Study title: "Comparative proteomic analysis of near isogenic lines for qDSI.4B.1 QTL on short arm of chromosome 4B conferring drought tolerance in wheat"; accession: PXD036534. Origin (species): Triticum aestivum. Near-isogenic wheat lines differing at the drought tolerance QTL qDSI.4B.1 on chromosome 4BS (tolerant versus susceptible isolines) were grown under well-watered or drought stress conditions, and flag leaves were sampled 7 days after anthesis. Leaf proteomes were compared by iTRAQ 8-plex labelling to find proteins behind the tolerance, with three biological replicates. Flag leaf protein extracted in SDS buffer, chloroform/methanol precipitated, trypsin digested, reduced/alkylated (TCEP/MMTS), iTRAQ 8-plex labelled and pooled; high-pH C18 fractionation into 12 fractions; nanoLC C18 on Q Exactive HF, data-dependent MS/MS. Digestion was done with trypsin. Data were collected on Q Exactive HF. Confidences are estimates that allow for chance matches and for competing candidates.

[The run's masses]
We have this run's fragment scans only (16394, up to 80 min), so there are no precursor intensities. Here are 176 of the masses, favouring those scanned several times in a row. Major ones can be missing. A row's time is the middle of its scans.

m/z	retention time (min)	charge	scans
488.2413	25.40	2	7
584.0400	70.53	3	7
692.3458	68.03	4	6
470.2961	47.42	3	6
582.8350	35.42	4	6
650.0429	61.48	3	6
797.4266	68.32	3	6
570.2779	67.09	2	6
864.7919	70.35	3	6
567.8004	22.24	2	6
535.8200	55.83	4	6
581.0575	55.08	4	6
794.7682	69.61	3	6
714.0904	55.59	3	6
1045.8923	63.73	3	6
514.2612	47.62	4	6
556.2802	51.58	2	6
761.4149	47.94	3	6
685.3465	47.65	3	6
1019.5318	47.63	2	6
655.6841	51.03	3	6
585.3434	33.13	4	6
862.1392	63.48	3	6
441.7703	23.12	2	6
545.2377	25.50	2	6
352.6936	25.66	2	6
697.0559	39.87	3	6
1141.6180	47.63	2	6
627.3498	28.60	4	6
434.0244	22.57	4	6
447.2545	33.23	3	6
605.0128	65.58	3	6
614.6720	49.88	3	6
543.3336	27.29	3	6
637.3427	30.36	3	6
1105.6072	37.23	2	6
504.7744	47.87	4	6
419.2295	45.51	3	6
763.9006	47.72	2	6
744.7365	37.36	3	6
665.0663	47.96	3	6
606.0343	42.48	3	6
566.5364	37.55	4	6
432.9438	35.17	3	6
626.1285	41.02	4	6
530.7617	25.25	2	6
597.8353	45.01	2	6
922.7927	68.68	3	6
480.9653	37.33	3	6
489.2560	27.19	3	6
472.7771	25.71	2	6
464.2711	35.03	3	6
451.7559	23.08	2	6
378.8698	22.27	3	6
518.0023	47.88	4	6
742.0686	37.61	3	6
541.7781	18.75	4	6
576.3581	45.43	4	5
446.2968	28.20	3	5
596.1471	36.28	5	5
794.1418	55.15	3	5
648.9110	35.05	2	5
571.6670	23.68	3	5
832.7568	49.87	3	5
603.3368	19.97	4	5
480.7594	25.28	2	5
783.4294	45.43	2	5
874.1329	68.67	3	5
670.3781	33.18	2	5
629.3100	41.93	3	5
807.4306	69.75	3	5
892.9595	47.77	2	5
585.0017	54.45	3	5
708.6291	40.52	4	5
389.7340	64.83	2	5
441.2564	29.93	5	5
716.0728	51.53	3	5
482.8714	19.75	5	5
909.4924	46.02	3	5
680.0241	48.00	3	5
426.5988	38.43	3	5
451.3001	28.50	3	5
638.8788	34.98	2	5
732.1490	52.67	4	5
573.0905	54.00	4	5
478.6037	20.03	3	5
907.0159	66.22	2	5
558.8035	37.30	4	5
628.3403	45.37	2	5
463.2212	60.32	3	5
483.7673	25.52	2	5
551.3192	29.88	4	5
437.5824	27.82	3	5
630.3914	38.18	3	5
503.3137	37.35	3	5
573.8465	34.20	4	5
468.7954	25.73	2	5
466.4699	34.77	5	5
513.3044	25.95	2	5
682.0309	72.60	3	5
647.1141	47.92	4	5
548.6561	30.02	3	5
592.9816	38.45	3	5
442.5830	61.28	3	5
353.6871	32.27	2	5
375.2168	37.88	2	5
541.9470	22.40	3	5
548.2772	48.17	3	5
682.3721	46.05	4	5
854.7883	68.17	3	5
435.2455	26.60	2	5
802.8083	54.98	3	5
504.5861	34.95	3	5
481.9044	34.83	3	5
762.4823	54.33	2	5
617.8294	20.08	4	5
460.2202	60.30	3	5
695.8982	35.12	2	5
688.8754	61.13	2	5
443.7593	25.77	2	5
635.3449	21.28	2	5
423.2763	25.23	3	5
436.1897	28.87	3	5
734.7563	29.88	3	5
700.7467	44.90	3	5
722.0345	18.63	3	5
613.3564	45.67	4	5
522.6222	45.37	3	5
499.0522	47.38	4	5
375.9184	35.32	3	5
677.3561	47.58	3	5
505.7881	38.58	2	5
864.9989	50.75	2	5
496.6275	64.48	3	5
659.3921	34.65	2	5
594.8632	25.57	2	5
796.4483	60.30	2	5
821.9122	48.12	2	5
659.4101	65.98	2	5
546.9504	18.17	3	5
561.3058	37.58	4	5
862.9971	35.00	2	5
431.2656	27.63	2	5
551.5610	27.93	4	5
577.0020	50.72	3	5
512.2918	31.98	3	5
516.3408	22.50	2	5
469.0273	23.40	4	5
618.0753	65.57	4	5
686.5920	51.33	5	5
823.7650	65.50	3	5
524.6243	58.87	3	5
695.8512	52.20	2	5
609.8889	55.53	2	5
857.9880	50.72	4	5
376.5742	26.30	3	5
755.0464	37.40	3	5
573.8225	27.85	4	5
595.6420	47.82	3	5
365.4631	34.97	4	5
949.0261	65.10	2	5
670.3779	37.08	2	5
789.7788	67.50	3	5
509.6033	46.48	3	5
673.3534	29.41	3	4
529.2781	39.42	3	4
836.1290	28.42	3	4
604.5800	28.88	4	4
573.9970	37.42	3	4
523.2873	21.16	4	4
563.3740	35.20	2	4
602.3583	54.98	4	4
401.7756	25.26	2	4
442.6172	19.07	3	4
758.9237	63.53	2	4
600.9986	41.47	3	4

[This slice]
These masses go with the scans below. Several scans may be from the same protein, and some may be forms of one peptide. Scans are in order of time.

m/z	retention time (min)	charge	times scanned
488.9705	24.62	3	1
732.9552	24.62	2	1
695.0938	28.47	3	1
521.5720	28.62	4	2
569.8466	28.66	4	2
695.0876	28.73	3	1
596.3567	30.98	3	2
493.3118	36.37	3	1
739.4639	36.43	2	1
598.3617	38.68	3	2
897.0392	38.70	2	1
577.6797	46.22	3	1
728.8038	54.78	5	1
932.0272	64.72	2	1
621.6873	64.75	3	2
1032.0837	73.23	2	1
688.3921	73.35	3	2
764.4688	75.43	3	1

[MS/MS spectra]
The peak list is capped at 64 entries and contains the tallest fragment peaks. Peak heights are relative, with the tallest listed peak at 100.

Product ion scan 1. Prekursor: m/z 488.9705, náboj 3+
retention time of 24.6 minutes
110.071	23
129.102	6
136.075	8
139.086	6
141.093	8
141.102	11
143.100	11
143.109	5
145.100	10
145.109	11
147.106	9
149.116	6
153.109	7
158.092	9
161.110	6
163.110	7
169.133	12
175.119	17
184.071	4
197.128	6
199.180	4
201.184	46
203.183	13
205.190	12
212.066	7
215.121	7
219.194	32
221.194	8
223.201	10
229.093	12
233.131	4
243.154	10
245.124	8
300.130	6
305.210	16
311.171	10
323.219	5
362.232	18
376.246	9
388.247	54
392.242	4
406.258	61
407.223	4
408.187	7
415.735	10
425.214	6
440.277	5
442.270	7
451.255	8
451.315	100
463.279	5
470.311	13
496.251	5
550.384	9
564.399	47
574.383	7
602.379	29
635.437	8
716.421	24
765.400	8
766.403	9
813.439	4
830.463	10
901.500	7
Assignment: [+304.2054]-TPVNNALK[+304.2054], confident
Ions assigned: 300.130 [int NNA]; 305.210 [cleaved tag]; 311.171 [int PVN]; 406.258 [b(1)]; 425.214 [int PVNN]; 451.315 [y(1)]; 496.251 [int PVNNA]; 564.399 [y(2)]; 574.383 [a(3)]; 602.379 [b(3)]; 635.437 [y(3)]; 716.421 [b(4)]; 813.439 [b(5)-NH3]; 830.463 [b(5)]; 901.500 [b(6)]

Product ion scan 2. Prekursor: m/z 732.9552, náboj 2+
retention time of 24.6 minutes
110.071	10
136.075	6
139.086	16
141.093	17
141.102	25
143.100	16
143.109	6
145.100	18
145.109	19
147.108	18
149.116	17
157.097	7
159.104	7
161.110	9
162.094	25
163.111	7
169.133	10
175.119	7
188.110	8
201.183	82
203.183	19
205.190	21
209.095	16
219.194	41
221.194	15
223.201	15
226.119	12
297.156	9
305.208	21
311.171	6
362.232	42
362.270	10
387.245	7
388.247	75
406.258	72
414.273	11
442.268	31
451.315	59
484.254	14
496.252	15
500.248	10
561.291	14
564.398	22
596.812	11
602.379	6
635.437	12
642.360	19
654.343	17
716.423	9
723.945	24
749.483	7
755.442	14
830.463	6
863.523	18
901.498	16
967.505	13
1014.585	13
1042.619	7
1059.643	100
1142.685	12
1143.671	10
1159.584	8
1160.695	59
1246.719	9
Same neutral mass as scan 1, at another charge and at about the same time. Recurring here: scan 1's b(1), b(3), b(4), b(5), b(6), y(1), y(2) and y(3).
Assignment: [+304.2054]-TPVNNALK[+304.2054], confident
Ions assigned: 311.171 [int PVN]; 406.258 [b(1)]; 451.315 [y(1)]; 496.252 [int PVNNA]; 564.398 [y(2)]; 602.379 [b(3)]; 635.437 [y(3)]; 716.423 [b(4)]; 723.945 [p-H2O^2]; 749.483 [y(4)]; 830.463 [b(5)]; 863.523 [y(5)]; 901.498 [b(6)]; 1014.585 [b(7)]; 1042.619 [y(7)-NH3]; 1059.643 [y(7)]

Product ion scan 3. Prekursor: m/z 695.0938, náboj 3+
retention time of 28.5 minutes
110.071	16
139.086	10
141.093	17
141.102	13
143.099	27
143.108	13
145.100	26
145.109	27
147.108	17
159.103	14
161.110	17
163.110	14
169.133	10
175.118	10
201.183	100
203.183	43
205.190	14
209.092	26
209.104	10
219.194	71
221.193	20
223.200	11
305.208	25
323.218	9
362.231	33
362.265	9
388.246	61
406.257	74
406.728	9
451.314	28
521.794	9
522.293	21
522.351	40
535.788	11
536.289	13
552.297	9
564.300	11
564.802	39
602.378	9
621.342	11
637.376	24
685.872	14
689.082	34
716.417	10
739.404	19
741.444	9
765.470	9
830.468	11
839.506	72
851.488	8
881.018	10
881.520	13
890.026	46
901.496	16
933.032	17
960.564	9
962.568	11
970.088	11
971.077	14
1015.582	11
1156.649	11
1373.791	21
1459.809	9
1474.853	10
Against scan 2, this peptide measures about 618.36 Da heavier. Shared peaks include scan 2's b(1), b(3), b(4), b(5), b(6) and y(1).
Assignment: [+304.2054]-TPVNNALK[+304.2054]DAK[+304.2054], confident
Ions assigned: 305.208 [cleaved tag]; 406.257 [b(1)]; 451.314 [y(1)]; 522.351 [y(2)]; 602.378 [b(3)]; 637.376 [y(3)]; 689.082 [p-H2O^3]; 716.417 [b(4)]; 741.444 [y(8)^2]; 830.468 [b(5)]; 839.506 [y(10)^2]; 901.496 [b(6)]

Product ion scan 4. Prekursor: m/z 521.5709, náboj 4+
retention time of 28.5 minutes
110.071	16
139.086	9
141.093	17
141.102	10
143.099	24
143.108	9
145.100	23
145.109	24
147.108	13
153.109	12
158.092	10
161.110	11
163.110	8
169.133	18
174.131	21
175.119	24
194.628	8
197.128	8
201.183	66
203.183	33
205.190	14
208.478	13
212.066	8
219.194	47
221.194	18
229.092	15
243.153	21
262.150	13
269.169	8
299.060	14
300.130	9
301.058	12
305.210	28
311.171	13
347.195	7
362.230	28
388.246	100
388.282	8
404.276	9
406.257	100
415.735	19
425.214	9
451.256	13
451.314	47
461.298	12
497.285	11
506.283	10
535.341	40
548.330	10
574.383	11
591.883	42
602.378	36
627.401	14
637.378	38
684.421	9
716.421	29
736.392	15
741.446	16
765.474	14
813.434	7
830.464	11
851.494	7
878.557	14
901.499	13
Same neutral mass as scan 3, in a different charge state and at about the same time. The peaks in common include scan 3's b(1), b(3), b(4), b(5), b(6), y(1), y(3) and y(8)^2.
Assignment: [+304.2054]-TPVNNALK[+304.2054]DAK[+304.2054], confident
Ions assigned: 300.130 [int NNA]; 305.210 [cleaved tag]; 311.171 [int PVN]; 406.257 [b(1)]; 425.214 [int PVNN]; 451.314 [y(1)]; 535.341 [y(4)^2]; 574.383 [a(3)]; 591.883 [y(5)^2]; 602.378 [b(3)]; 627.401 [y(6)^2]; 637.378 [y(3)]; 684.421 [y(7)^2]; 716.421 [b(4)]; 741.446 [y(8)^2]; 813.434 [b(5)-NH3]; 830.464 [b(5)]; 901.499 [b(6)]

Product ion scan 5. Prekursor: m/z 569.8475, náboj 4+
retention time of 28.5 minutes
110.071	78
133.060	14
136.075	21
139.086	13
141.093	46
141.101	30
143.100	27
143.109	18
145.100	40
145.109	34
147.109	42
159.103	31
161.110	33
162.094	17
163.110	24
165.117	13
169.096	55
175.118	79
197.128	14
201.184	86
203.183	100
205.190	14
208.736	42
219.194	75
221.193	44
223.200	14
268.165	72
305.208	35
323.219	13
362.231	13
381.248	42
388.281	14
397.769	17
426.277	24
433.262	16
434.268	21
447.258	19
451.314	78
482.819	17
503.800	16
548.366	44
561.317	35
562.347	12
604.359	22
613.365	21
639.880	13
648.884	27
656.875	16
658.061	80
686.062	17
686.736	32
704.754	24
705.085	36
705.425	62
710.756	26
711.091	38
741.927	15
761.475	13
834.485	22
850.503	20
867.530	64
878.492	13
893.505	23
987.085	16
Assignment: [+304.2054]-GK[+304.2054]GISSSALPYK[+304.2054]R, fairly confident
Ions assigned: 136.075 [Y immonium]; 175.118 [y(1)]; 305.208 [cleaved tag]; 362.231 [b(1)]; 397.769 [b(2)^2]; 426.277 [b(3)^2]; 434.268 [y(4)^2]; 482.819 [b(4)^2]; 604.359 [b(7)-H2O^2]; 613.365 [b(7)^2]; 639.880 [b(8)-H2O^2]; 648.884 [b(8)^2]; 656.875 [y(9)^2]; 705.425 [b(9)^2]; 741.927 [y(11)^2]; 850.503 [y(4)-NH3]; 867.530 [y(4)]

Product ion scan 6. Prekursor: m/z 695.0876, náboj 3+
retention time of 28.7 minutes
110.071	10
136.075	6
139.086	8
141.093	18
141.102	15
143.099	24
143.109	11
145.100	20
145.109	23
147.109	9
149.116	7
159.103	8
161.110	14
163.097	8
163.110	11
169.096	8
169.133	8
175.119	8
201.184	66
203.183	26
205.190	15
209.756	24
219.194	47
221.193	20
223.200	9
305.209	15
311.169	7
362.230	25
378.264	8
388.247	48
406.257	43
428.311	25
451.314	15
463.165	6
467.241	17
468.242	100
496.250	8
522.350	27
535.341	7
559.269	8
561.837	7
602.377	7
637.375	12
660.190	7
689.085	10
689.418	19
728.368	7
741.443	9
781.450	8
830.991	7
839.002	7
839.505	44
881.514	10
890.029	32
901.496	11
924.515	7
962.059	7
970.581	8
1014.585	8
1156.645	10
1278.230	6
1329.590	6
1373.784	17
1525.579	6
Same neutral mass as scan 4, at another charge and at about the same time. Recurring here: that scan's b(1), b(3), b(6), y(1), y(3), y(4)^2 and y(8)^2.
Assignment: [+304.2054]-TPVNNALK[+304.2054]DAK[+304.2054], fairly confident
Ions assigned: 305.209 [cleaved tag]; 311.169 [int PVN]; 378.264 [a(1)]; 406.257 [b(1)]; 451.314 [y(1)]; 496.250 [int PVNNA]; 522.350 [y(2)]; 535.341 [y(4)^2]; 602.377 [b(3)]; 637.375 [y(3)]; 689.085 [p-H2O^3]; 689.418 [p-NH3^3]; 741.443 [y(8)^2]; 781.450 [b(9)^2]; 830.991 [y(10)-NH3^2]; 839.505 [y(10)^2]; 901.496 [b(6)]; 1014.585 [b(7)]

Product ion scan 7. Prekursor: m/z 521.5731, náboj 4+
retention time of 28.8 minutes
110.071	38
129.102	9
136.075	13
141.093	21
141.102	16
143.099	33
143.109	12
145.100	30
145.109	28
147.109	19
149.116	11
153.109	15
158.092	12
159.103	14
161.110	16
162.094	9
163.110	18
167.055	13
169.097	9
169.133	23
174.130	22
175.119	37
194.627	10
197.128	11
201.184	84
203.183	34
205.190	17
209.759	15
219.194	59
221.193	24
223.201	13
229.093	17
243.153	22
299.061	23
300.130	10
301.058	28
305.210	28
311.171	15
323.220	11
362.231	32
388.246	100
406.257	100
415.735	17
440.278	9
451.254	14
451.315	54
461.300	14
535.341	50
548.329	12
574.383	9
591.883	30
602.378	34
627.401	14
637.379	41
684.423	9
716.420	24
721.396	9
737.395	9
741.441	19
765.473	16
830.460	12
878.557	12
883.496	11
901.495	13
Same neutral mass as scan 3, in a different charge state and at about the same time. Recurring here: scan 3's b(1), b(3), b(4), b(5), b(6), y(1), y(3) and y(8)^2.
Assignment: [+304.2054]-TPVNNALK[+304.2054]DAK[+304.2054], fairly confident
Ions assigned: 300.130 [int NNA]; 305.210 [cleaved tag]; 311.171 [int PVN]; 406.257 [b(1)]; 451.315 [y(1)]; 535.341 [y(4)^2]; 574.383 [a(3)]; 591.883 [y(5)^2]; 602.378 [b(3)]; 627.401 [y(6)^2]; 637.379 [y(3)]; 684.423 [y(7)^2]; 716.420 [b(4)]; 741.441 [y(8)^2]; 830.460 [b(5)]; 883.496 [b(6)-H2O]; 901.495 [b(6)]

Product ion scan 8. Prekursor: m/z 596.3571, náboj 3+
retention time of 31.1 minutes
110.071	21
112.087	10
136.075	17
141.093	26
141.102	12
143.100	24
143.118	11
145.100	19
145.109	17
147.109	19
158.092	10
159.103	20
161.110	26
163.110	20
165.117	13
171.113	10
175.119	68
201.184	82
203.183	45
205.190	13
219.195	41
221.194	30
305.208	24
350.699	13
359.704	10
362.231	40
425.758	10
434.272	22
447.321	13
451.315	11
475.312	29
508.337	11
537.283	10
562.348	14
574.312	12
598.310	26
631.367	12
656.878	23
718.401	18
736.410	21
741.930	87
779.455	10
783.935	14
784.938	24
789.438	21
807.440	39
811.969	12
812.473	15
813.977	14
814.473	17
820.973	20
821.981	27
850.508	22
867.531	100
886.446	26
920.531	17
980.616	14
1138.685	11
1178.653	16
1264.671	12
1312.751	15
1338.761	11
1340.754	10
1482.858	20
Against scan 5, this peptide measures about 489.31 Da lighter. Recurring here: that scan's b(1), y(1), y(4), y(4)^2 and y(9)^2.
Assignment: [+304.2054]-GISSSALPYK[+304.2054]R, confident
Ions assigned: 112.087 [R-NH3 immonium]; 136.075 [Y immonium]; 158.092 [y(1)-NH3]; 175.119 [y(1)]; 362.231 [b(1)]; 425.758 [y(4)-NH3^2]; 434.272 [y(4)^2]; 447.321 [a(2)]; 475.312 [b(2)]; 562.348 [b(3)]; 631.367 [b(4)-H2O]; 656.878 [y(9)^2]; 718.401 [b(5)-H2O]; 736.410 [b(5)]; 779.455 [a(6)]; 789.438 [b(6)-H2O]; 807.440 [b(6)]; 850.508 [y(4)-NH3]; 867.531 [y(4)]; 920.531 [b(7)]; 980.616 [y(5)]; 1138.685 [y(7)]; 1312.751 [y(9)]

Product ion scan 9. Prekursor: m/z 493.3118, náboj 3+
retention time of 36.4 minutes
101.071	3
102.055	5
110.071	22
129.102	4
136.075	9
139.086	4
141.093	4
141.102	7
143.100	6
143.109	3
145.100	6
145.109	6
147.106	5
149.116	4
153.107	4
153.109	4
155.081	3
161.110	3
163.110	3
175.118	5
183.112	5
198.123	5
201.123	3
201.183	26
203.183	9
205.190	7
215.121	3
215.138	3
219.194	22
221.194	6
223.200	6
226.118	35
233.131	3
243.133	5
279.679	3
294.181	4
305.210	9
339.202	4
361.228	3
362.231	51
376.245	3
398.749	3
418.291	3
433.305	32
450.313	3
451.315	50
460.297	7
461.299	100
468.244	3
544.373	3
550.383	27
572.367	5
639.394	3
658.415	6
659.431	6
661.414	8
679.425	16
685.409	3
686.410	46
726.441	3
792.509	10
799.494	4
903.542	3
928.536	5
Assignment: [+304.2054]-GVPQIEVK[+304.2054], confident
Ions assigned: 101.071 [Q immonium]; 102.055 [E immonium]; 198.123 [int PQ-CO]; 215.138 [int IE-CO]; 226.118 [int PQ]; 243.133 [int IE]; 305.210 [cleaved tag]; 339.202 [int PQI]; 362.231 [b(1)]; 433.305 [a(2)]; 451.315 [y(1)]; 461.299 [b(2)]; 468.244 [int PQIE]; 550.383 [y(2)]; 658.415 [a(4)]; 661.414 [y(3)-H2O]; 679.425 [y(3)]; 686.410 [b(4)]; 792.509 [y(4)]; 799.494 [b(5)]; 903.542 [y(5)-NH3]; 928.536 [b(6)]

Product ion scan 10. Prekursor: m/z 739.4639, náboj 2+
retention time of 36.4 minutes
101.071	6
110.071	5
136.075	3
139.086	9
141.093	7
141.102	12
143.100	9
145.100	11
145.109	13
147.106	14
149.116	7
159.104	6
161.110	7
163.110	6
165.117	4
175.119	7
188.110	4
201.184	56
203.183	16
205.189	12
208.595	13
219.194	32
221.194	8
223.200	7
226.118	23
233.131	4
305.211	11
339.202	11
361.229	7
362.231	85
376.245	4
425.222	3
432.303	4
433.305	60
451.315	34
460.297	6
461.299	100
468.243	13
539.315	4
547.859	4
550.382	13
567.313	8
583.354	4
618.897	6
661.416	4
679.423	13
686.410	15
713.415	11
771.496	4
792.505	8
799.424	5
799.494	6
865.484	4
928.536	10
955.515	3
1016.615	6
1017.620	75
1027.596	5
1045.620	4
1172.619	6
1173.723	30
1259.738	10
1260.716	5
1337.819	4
Same neutral mass as scan 9, in a different charge state and at about the same time. Recurring here: that scan's b(2), b(4), b(5), b(6), y(1), y(2), y(3) and y(4).
Assignment: [+304.2054]-GVPQIEVK[+304.2054], confident
Ions assigned: 101.071 [Q immonium]; 226.118 [int PQ]; 305.211 [cleaved tag]; 339.202 [int PQI]; 362.231 [b(1)]; 433.305 [a(2)]; 451.315 [y(1)]; 461.299 [b(2)]; 468.243 [int PQIE]; 550.382 [y(2)]; 567.313 [int PQIEV]; 661.416 [y(3)-H2O]; 679.423 [y(3)]; 686.410 [b(4)]; 771.496 [a(5)]; 792.505 [y(4)]; 799.494 [b(5)]; 928.536 [b(6)]; 1017.620 [y(6)]; 1027.596 [b(7)]

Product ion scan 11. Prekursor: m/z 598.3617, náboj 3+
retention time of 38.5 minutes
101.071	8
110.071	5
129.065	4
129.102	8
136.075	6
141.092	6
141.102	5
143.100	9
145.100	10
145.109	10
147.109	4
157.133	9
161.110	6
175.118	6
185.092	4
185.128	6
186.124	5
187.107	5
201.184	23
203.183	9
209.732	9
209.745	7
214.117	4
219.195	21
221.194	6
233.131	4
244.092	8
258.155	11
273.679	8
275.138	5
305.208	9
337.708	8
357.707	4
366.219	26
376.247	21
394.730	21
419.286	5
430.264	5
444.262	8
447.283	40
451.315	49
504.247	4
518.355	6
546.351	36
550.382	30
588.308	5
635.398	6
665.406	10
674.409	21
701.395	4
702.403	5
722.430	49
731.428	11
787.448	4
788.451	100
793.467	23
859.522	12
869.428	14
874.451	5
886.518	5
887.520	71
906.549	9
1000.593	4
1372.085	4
Assignment: [+304.2054]-AAVQGGVLAGDVK[+304.2054], confident
Ions assigned: 101.071 [Q immonium]; 129.065 [int AG]; 157.133 [int LA-CO]; 185.128 [int LA]; 214.117 [int GGV]; 244.092 [int AGD]; 305.208 [cleaved tag]; 376.247 [b(1)]; 419.286 [a(2)]; 447.283 [b(2)]; 451.315 [y(1)]; 518.355 [a(3)]; 546.351 [b(3)]; 550.382 [y(2)]; 665.406 [y(3)]; 674.409 [b(4)]; 722.430 [y(4)]; 731.428 [b(5)]; 788.451 [b(6)]; 793.467 [y(5)]; 859.522 [a(7)]; 887.520 [b(7)]; 906.549 [y(6)]; 1000.593 [b(8)]

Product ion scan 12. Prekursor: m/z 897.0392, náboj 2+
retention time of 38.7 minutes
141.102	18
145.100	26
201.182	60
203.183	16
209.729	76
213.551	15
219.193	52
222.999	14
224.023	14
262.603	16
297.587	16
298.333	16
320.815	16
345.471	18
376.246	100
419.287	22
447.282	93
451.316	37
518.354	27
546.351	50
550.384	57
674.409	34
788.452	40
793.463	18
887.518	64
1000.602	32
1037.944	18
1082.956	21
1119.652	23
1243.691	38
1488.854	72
The same neutral mass as scan 11, at another charge and at about the same time. The peaks in common include scan 11's b(3), b(4), b(6), b(7), b(8), y(1), y(2) and y(5).
Assignment: [+304.2054]-AAVQGGVLAGDVK[+304.2054], confident
Ions assigned: 376.246 [b(1)]; 419.287 [a(2)]; 447.282 [b(2)]; 451.316 [y(1)]; 518.354 [a(3)]; 546.351 [b(3)]; 550.384 [y(2)]; 674.409 [b(4)]; 788.452 [b(6)]; 793.463 [y(5)]; 887.518 [b(7)]; 1000.602 [b(8)]; 1119.652 [y(9)]; 1243.691 [b(11)]

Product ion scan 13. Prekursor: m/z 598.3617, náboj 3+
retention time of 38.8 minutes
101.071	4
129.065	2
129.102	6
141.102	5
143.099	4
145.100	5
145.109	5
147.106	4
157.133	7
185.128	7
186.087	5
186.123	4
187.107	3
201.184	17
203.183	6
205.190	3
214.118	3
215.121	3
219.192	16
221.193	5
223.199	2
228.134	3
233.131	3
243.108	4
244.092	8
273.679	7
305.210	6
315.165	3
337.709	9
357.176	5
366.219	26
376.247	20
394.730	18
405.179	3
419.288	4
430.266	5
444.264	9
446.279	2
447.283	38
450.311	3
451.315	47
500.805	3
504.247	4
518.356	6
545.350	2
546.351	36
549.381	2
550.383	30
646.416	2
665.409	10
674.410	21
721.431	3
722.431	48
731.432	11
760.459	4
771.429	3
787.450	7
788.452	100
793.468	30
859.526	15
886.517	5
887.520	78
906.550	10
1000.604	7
Same precursor as scan 11 and at about the same time. Shared peaks include that scan's b(7), b(8), y(1), y(2), y(3), y(4), y(5) and y(6).
Assignment: [+304.2054]-AAVQGGVLAGDVK[+304.2054], confident
Ions assigned: 101.071 [Q immonium]; 129.065 [int AG]; 157.133 [int LA-CO]; 185.128 [int LA]; 186.087 [int QG]; 214.118 [int GGV]; 228.134 [int VQ]; 243.108 [int QGG]; 244.092 [int AGD]; 305.210 [cleaved tag]; 357.176 [int LAGD]; 376.247 [b(1)]; 419.288 [a(2)]; 447.283 [b(2)]; 451.315 [y(1)]; 518.356 [a(3)]; 546.351 [b(3)]; 550.383 [y(2)]; 646.416 [a(4)]; 665.409 [y(3)]; 674.410 [b(4)]; 722.431 [y(4)]; 731.432 [b(5)]; 760.459 [a(6)]; 771.429 [b(6)-NH3]; 788.452 [b(6)]; 793.468 [y(5)]; 859.526 [a(7)]; 887.520 [b(7)]; 906.550 [y(6)]; 1000.604 [b(8)]

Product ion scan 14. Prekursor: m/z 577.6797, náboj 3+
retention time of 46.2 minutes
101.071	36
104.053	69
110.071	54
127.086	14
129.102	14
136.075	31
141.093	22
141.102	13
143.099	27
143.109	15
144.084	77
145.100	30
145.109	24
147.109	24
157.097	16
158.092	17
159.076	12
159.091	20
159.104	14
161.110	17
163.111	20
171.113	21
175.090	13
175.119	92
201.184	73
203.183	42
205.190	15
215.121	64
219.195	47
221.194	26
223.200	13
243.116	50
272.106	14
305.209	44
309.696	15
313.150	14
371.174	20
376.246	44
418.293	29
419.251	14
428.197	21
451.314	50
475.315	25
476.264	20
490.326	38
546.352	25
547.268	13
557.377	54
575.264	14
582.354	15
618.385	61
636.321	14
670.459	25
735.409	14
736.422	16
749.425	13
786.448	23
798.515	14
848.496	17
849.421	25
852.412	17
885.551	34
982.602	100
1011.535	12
Assignment: K[+304.2054]GQMPSQIGVLLR, fairly confident
Ions assigned: 101.071 [Q immonium]; 104.053 [M immonium]; 158.092 [y(1)-NH3]; 175.119 [y(1)]; 305.209 [cleaved tag]; 309.696 [b(3)^2]; 313.150 [int PSQ]; 490.326 [b(2)]; 557.377 [y(5)]; 618.385 [b(3)]; 670.459 [y(6)]; 749.425 [b(4)]; 798.515 [y(7)]; 885.551 [y(8)]; 982.602 [y(9)]

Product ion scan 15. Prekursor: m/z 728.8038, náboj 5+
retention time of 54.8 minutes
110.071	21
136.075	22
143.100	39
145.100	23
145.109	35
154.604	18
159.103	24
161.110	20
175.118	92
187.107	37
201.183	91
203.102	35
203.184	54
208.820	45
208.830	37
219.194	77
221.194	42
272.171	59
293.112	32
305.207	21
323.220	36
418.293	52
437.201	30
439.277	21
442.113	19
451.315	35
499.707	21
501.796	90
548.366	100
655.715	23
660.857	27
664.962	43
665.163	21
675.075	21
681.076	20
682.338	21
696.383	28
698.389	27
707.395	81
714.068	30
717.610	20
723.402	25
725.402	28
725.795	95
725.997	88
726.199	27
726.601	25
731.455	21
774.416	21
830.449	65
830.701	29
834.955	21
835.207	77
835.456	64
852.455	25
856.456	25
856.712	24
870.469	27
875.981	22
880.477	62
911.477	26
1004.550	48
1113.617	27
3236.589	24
Assignment: no peptide assigned

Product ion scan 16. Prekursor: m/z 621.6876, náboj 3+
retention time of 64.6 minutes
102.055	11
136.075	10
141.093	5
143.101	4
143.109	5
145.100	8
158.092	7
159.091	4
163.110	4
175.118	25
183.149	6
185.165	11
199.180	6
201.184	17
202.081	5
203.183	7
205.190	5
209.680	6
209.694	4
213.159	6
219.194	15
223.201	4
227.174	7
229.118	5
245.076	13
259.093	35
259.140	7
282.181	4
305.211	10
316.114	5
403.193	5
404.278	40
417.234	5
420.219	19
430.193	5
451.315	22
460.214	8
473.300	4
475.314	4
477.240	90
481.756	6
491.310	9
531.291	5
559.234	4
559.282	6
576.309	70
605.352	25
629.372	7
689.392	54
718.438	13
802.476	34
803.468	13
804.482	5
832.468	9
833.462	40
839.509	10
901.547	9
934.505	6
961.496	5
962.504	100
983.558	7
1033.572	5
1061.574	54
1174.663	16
Assignment: [+304.2054]-VSNLDEVILVGGSTR, confident
Ions assigned: 102.055 [E immonium]; 158.092 [y(1)-NH3]; 175.118 [y(1)]; 185.165 [int VI-CO]; 199.180 [int IL-CO]; 202.081 [int SN]; 213.159 [int VI]; 227.174 [int IL]; 229.118 [int LD]; 245.076 [int DE]; 259.140 [y(2)-NH3]; 305.211 [cleaved tag]; 403.193 [y(4)-NH3]; 404.278 [b(1)]; 420.219 [y(4)]; 430.193 [int SNLD]; 460.214 [y(5)-NH3]; 473.300 [b(2)-H2O]; 477.240 [y(5)]; 491.310 [b(2)]; 559.282 [y(6)-NH3]; 576.309 [y(6)]; 605.352 [b(3)]; 689.392 [y(7)]; 718.438 [b(4)]; 802.476 [y(8)]; 833.462 [b(5)]; 901.547 [y(9)]; 962.504 [b(6)]; 1061.574 [b(7)]; 1174.663 [b(8)]

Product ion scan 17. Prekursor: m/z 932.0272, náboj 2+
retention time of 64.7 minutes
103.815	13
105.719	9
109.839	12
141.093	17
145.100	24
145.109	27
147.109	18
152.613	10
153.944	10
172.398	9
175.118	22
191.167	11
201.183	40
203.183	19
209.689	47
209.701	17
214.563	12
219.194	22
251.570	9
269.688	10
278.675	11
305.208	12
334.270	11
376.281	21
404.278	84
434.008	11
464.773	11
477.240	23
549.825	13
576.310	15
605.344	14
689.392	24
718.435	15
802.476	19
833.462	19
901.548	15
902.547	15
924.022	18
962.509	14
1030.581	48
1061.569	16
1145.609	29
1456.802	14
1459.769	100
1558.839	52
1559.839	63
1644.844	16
The same neutral mass as scan 16, in a different charge state and at about the same time. Shared peaks include scan 16's b(6), b(7), y(1), y(5), y(6), y(7), y(8) and y(9).
Assignment: [+304.2054]-VSNLDEVILVGGSTR, confident
Ions assigned: 175.118 [y(1)]; 376.281 [a(1)]; 404.278 [b(1)]; 477.240 [y(5)]; 576.310 [y(6)]; 605.344 [b(3)]; 689.392 [y(7)]; 718.435 [b(4)]; 802.476 [y(8)]; 833.462 [b(5)]; 901.548 [y(9)]; 902.547 [y(9) isotope]; 962.509 [b(6)]; 1030.581 [y(10)]; 1061.569 [b(7)]; 1145.609 [y(11)]; 1459.769 [y(14)]

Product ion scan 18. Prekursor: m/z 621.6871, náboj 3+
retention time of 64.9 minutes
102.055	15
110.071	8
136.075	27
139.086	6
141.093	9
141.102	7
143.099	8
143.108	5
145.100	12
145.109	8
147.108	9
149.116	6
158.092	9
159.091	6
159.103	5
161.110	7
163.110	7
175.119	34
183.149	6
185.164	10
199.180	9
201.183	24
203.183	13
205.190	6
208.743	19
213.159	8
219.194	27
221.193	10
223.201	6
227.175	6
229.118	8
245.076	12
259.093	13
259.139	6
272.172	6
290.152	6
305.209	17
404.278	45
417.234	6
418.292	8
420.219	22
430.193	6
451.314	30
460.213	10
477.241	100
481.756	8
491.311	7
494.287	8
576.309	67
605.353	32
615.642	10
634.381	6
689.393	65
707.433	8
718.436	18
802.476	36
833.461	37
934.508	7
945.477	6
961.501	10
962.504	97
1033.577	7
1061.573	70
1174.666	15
The same neutral mass as scan 17, in a different charge state and at about the same time. Shared peaks include that scan's b(5), b(6), b(7), y(1), y(5), y(6), y(7) and y(8).
Assignment: [+304.2054]-VSNLDEVILVGGSTR, confident
Ions assigned: 102.055 [E immonium]; 158.092 [y(1)-NH3]; 175.119 [y(1)]; 185.164 [int VI-CO]; 199.180 [int IL-CO]; 213.159 [int VI]; 227.175 [int IL]; 229.118 [int LD]; 245.076 [int DE]; 259.139 [y(2)-NH3]; 305.209 [cleaved tag]; 404.278 [b(1)]; 420.219 [y(4)]; 430.193 [int SNLD]; 460.213 [y(5)-NH3]; 477.241 [y(5)]; 491.311 [b(2)]; 576.309 [y(6)]; 605.353 [b(3)]; 689.393 [y(7)]; 718.436 [b(4)]; 802.476 [y(8)]; 833.461 [b(5)]; 934.508 [a(6)]; 945.477 [b(6)-NH3]; 962.504 [b(6)]; 1033.577 [a(7)]; 1061.573 [b(7)]; 1174.666 [b(8)]

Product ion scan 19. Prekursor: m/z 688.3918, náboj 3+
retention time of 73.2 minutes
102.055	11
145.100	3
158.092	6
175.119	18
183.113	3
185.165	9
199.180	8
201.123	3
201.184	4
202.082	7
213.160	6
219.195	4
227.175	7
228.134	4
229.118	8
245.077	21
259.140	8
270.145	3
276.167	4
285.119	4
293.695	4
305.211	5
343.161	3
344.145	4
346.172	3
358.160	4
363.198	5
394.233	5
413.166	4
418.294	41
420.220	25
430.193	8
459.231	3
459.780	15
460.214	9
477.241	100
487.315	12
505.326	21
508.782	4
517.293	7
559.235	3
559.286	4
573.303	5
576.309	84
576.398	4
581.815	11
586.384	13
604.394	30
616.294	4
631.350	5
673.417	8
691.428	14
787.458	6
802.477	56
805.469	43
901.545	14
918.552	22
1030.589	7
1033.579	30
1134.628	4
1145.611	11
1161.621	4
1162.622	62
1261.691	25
Relative to scan 16, this peptide measures about 200.11 Da heavier. Recurring here: scan 16's y(1), y(4), y(5), y(6), y(8) and y(9). Shifted by that mass: scan 16's b(1) to 604.394 (b(3) here), b(2) to 691.428 (b(4) here), b(3) to 805.469 (b(5) here), b(4) to 918.552 (b(6) here), b(5) to 1033.579 (b(7) here).
Assignment: [+304.2054]-LSVSNLDEVILVGGSTR, confident
Ions assigned: 102.055 [E immonium]; 158.092 [y(1)-NH3]; 175.119 [y(1)]; 185.165 [int VI-CO]; 199.180 [int IL-CO]; 201.123 [int LD-CO]; 202.082 [int SN]; 213.160 [int VI]; 227.175 [int IL]; 228.134 [int NL]; 229.118 [int LD]; 245.077 [int DE]; 259.140 [y(2)-NH3]; 276.167 [y(2)]; 305.211 [cleaved tag]; 343.161 [int NLD]; 344.145 [int DEV]; 346.172 [y(3)-NH3]; 358.160 [int LDE]; 363.198 [y(3)]; 418.294 [b(1)]; 420.220 [y(4)]; 430.193 [int SNLD]; 459.231 [y(5)-H2O]; 460.214 [y(5)-NH3]; 477.241 [y(5)]; 487.315 [b(2)-H2O]; 505.326 [b(2)]; 559.286 [y(6)-NH3]; 576.309 [y(6)]; 576.398 [a(3)]; 586.384 [b(3)-H2O]; 604.394 [b(3)]; 673.417 [b(4)-H2O]; 691.428 [b(4)]; 787.458 [b(5)-H2O]; 802.477 [y(8)]; 805.469 [b(5)]; 901.545 [y(9)]; 918.552 [b(6)]; 1030.589 [y(10)]; 1033.579 [b(7)]; 1134.628 [a(8)]; 1145.611 [y(11)]; 1162.622 [b(8)]; 1261.691 [b(9)]

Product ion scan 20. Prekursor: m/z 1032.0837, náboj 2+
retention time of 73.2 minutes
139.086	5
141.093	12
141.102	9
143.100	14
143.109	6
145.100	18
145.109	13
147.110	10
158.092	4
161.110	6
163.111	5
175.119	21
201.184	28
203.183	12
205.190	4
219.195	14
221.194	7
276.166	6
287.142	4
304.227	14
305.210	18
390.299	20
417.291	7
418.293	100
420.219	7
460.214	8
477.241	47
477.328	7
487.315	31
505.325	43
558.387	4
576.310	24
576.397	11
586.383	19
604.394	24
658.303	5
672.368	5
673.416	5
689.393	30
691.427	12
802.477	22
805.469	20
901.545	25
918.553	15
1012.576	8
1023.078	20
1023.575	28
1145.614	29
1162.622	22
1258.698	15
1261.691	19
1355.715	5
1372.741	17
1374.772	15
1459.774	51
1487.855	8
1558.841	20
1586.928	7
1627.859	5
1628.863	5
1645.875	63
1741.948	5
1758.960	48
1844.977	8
The same neutral mass as scan 19, in a different charge state and at about the same time. The peaks in common include that scan's y(1), y(2), y(4), y(5), y(6), y(8), y(9) and y(11).
Assignment: [+304.2054]-LSVSNLDEVILVGGSTR, confident
Ions assigned: 158.092 [y(1)-NH3]; 175.119 [y(1)]; 276.166 [y(2)]; 305.210 [cleaved tag]; 390.299 [a(1)]; 418.293 [b(1)]; 420.219 [y(4)]; 460.214 [y(5)-NH3]; 477.241 [y(5)]; 477.328 [a(2)]; 487.315 [b(2)-H2O]; 505.325 [b(2)]; 576.310 [y(6)]; 576.397 [a(3)]; 586.383 [b(3)-H2O]; 604.394 [b(3)]; 672.368 [y(7)-NH3]; 673.416 [b(4)-H2O]; 689.393 [y(7)]; 691.427 [b(4)]; 802.477 [y(8)]; 805.469 [b(5)]; 901.545 [y(9)]; 918.553 [b(6)]; 1012.576 [y(10)-H2O]; 1023.078 [p-H2O^2]; 1023.575 [p-NH3^2]; 1145.614 [y(11)]; 1162.622 [b(8)]; 1258.698 [y(12)]; 1261.691 [b(9)]; 1355.715 [y(13)-NH3]; 1372.741 [y(13)]; 1374.772 [b(10)]; 1459.774 [y(14)]; 1487.855 [b(11)]; 1558.841 [y(15)]; 1586.928 [b(12)]; 1627.859 [y(16)-H2O]; 1628.863 [y(16)-H2O isotope]; 1645.875 [y(16)]

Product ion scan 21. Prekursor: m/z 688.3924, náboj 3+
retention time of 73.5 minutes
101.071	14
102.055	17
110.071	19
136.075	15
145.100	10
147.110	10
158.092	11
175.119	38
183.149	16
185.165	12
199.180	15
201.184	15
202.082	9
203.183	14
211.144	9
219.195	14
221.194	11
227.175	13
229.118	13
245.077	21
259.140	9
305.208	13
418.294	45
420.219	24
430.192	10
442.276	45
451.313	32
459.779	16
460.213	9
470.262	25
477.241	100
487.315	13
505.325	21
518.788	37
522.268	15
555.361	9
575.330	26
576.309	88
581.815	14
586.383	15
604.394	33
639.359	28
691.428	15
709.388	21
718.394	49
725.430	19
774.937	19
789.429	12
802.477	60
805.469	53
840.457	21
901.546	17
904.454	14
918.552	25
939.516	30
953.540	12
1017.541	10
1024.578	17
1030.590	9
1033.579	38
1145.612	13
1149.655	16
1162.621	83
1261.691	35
The same precursor as scan 19 and at about the same time. Shared peaks include scan 19's y(1), y(4), y(5), y(6), y(8), y(9), y(10) and y(11).
Assignment: [+304.2054]-LSVSNLDEVILVGGSTR, confident
Ions assigned: 102.055 [E immonium]; 158.092 [y(1)-NH3]; 175.119 [y(1)]; 199.180 [int IL-CO]; 202.082 [int SN]; 227.175 [int IL]; 229.118 [int LD]; 245.077 [int DE]; 259.140 [y(2)-NH3]; 418.294 [b(1)]; 420.219 [y(4)]; 430.192 [int SNLD]; 460.213 [y(5)-NH3]; 477.241 [y(5)]; 487.315 [b(2)-H2O]; 505.325 [b(2)]; 576.309 [y(6)]; 586.383 [b(3)-H2O]; 604.394 [b(3)]; 691.428 [b(4)]; 802.477 [y(8)]; 805.469 [b(5)]; 901.546 [y(9)]; 918.552 [b(6)]; 1030.590 [y(10)]; 1033.579 [b(7)]; 1145.612 [y(11)]; 1162.621 [b(8)]; 1261.691 [b(9)]

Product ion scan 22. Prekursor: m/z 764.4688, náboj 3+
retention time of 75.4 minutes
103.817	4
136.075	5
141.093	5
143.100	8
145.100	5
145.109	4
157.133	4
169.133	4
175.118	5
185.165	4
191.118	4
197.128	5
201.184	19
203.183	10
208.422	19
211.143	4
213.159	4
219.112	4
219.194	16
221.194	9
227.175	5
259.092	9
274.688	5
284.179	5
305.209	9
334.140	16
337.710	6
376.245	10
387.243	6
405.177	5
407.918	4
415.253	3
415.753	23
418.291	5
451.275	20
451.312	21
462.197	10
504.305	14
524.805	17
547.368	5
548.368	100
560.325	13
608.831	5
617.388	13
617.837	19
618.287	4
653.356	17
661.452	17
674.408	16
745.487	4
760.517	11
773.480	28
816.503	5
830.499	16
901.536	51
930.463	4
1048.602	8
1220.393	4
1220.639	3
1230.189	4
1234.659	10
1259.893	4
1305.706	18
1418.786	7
Assignment: [+304.2054]-AQLGVGAFADALLVIPK[+304.2054], confident
Ions assigned: 185.165 [int LV-CO]; 191.118 [int AF-CO]; 211.143 [int IP]; 213.159 [int LV]; 219.112 [int AF]; 227.175 [int LL]; 274.688 [y(2)^2]; 305.209 [cleaved tag]; 334.140 [int FAD]; 376.245 [b(1)]; 405.177 [int AFAD]; 451.312 [y(1)]; 504.305 [b(2)]; 548.368 [y(2)]; 617.388 [b(3)]; 661.452 [y(3)]; 674.408 [b(4)]; 745.487 [a(5)]; 760.517 [y(4)]; 773.480 [b(5)]; 830.499 [b(6)]; 901.536 [b(7)]; 1048.602 [b(8)]; 1234.659 [b(10)]; 1305.706 [b(11)]; 1418.786 [b(12)]

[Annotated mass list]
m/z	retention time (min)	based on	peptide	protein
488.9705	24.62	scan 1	[+304.2054]-TPVNNALK[+304.2054]	Uncharacterized protein (A0A3B6KEP5)
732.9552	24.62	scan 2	[+304.2054]-TPVNNALK[+304.2054]	Uncharacterized protein (A0A3B6KEP5)
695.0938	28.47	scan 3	[+304.2054]-TPVNNALK[+304.2054]DAK[+304.2054]	Uncharacterized protein (A0A3B6KEP5)
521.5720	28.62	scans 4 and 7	[+304.2054]-TPVNNALK[+304.2054]DAK[+304.2054]	Uncharacterized protein (A0A3B6KEP5)
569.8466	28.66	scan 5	[+304.2054]-GK[+304.2054]GISSSALPYK[+304.2054]R	Small ribosomal subunit protein uS15 N-terminal domain-containing protein (A0A9R1K917)
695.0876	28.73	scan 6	[+304.2054]-TPVNNALK[+304.2054]DAK[+304.2054]	Uncharacterized protein (A0A3B6KEP5)
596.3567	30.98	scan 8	[+304.2054]-GISSSALPYK[+304.2054]R	Small ribosomal subunit protein uS15 N-terminal domain-containing protein (A0A9R1K917)
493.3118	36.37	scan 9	[+304.2054]-GVPQIEVK[+304.2054]	Uncharacterized protein (A0A3B6KEP5)
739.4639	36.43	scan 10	[+304.2054]-GVPQIEVK[+304.2054]	Uncharacterized protein (A0A3B6KEP5)
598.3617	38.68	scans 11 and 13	[+304.2054]-AAVQGGVLAGDVK[+304.2054]	Uncharacterized protein (A0A3B6KEP5)
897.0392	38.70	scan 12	[+304.2054]-AAVQGGVLAGDVK[+304.2054]	Uncharacterized protein (A0A3B6KEP5)
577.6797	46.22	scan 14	K[+304.2054]GQMPSQIGVLLR	Small ribosomal subunit protein uS15 N-terminal domain-containing protein (A0A9R1K917)
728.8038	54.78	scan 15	unknown	-
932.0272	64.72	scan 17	[+304.2054]-VSNLDEVILVGGSTR	Uncharacterized protein (A0A3B6KEP5)
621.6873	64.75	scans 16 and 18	[+304.2054]-VSNLDEVILVGGSTR	Uncharacterized protein (A0A3B6KEP5)
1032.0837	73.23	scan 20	[+304.2054]-LSVSNLDEVILVGGSTR	Uncharacterized protein (A0A3B6KEP5)
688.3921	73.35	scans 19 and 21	[+304.2054]-LSVSNLDEVILVGGSTR	Uncharacterized protein (A0A3B6KEP5)
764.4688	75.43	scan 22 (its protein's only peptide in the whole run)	[+304.2054]-AQLGVGAFADALLVIPK[+304.2054]	T-complex protein 1 subunit zeta (A0A3B6NXW9) (rests on one peptide)

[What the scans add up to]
- Scans 1, 2, 3, 4, 6, 7, 9, 10, 11, 12, 13, 16, 17, 18, 19, 20 and 21: 6 peptides of Uncharacterized protein (LOC123102745, A0A3B6KEP5). These scans cover residues 363-390, 420-432 and 513-520 of its 690 residues.
- Scans 5, 8 and 14: 3 peptides of Small ribosomal subunit protein uS15 N-terminal domain-containing protein (CFC21_054424, A0A9R1K917). These scans cover residues 8-20 and 43-55 of its 151 residues.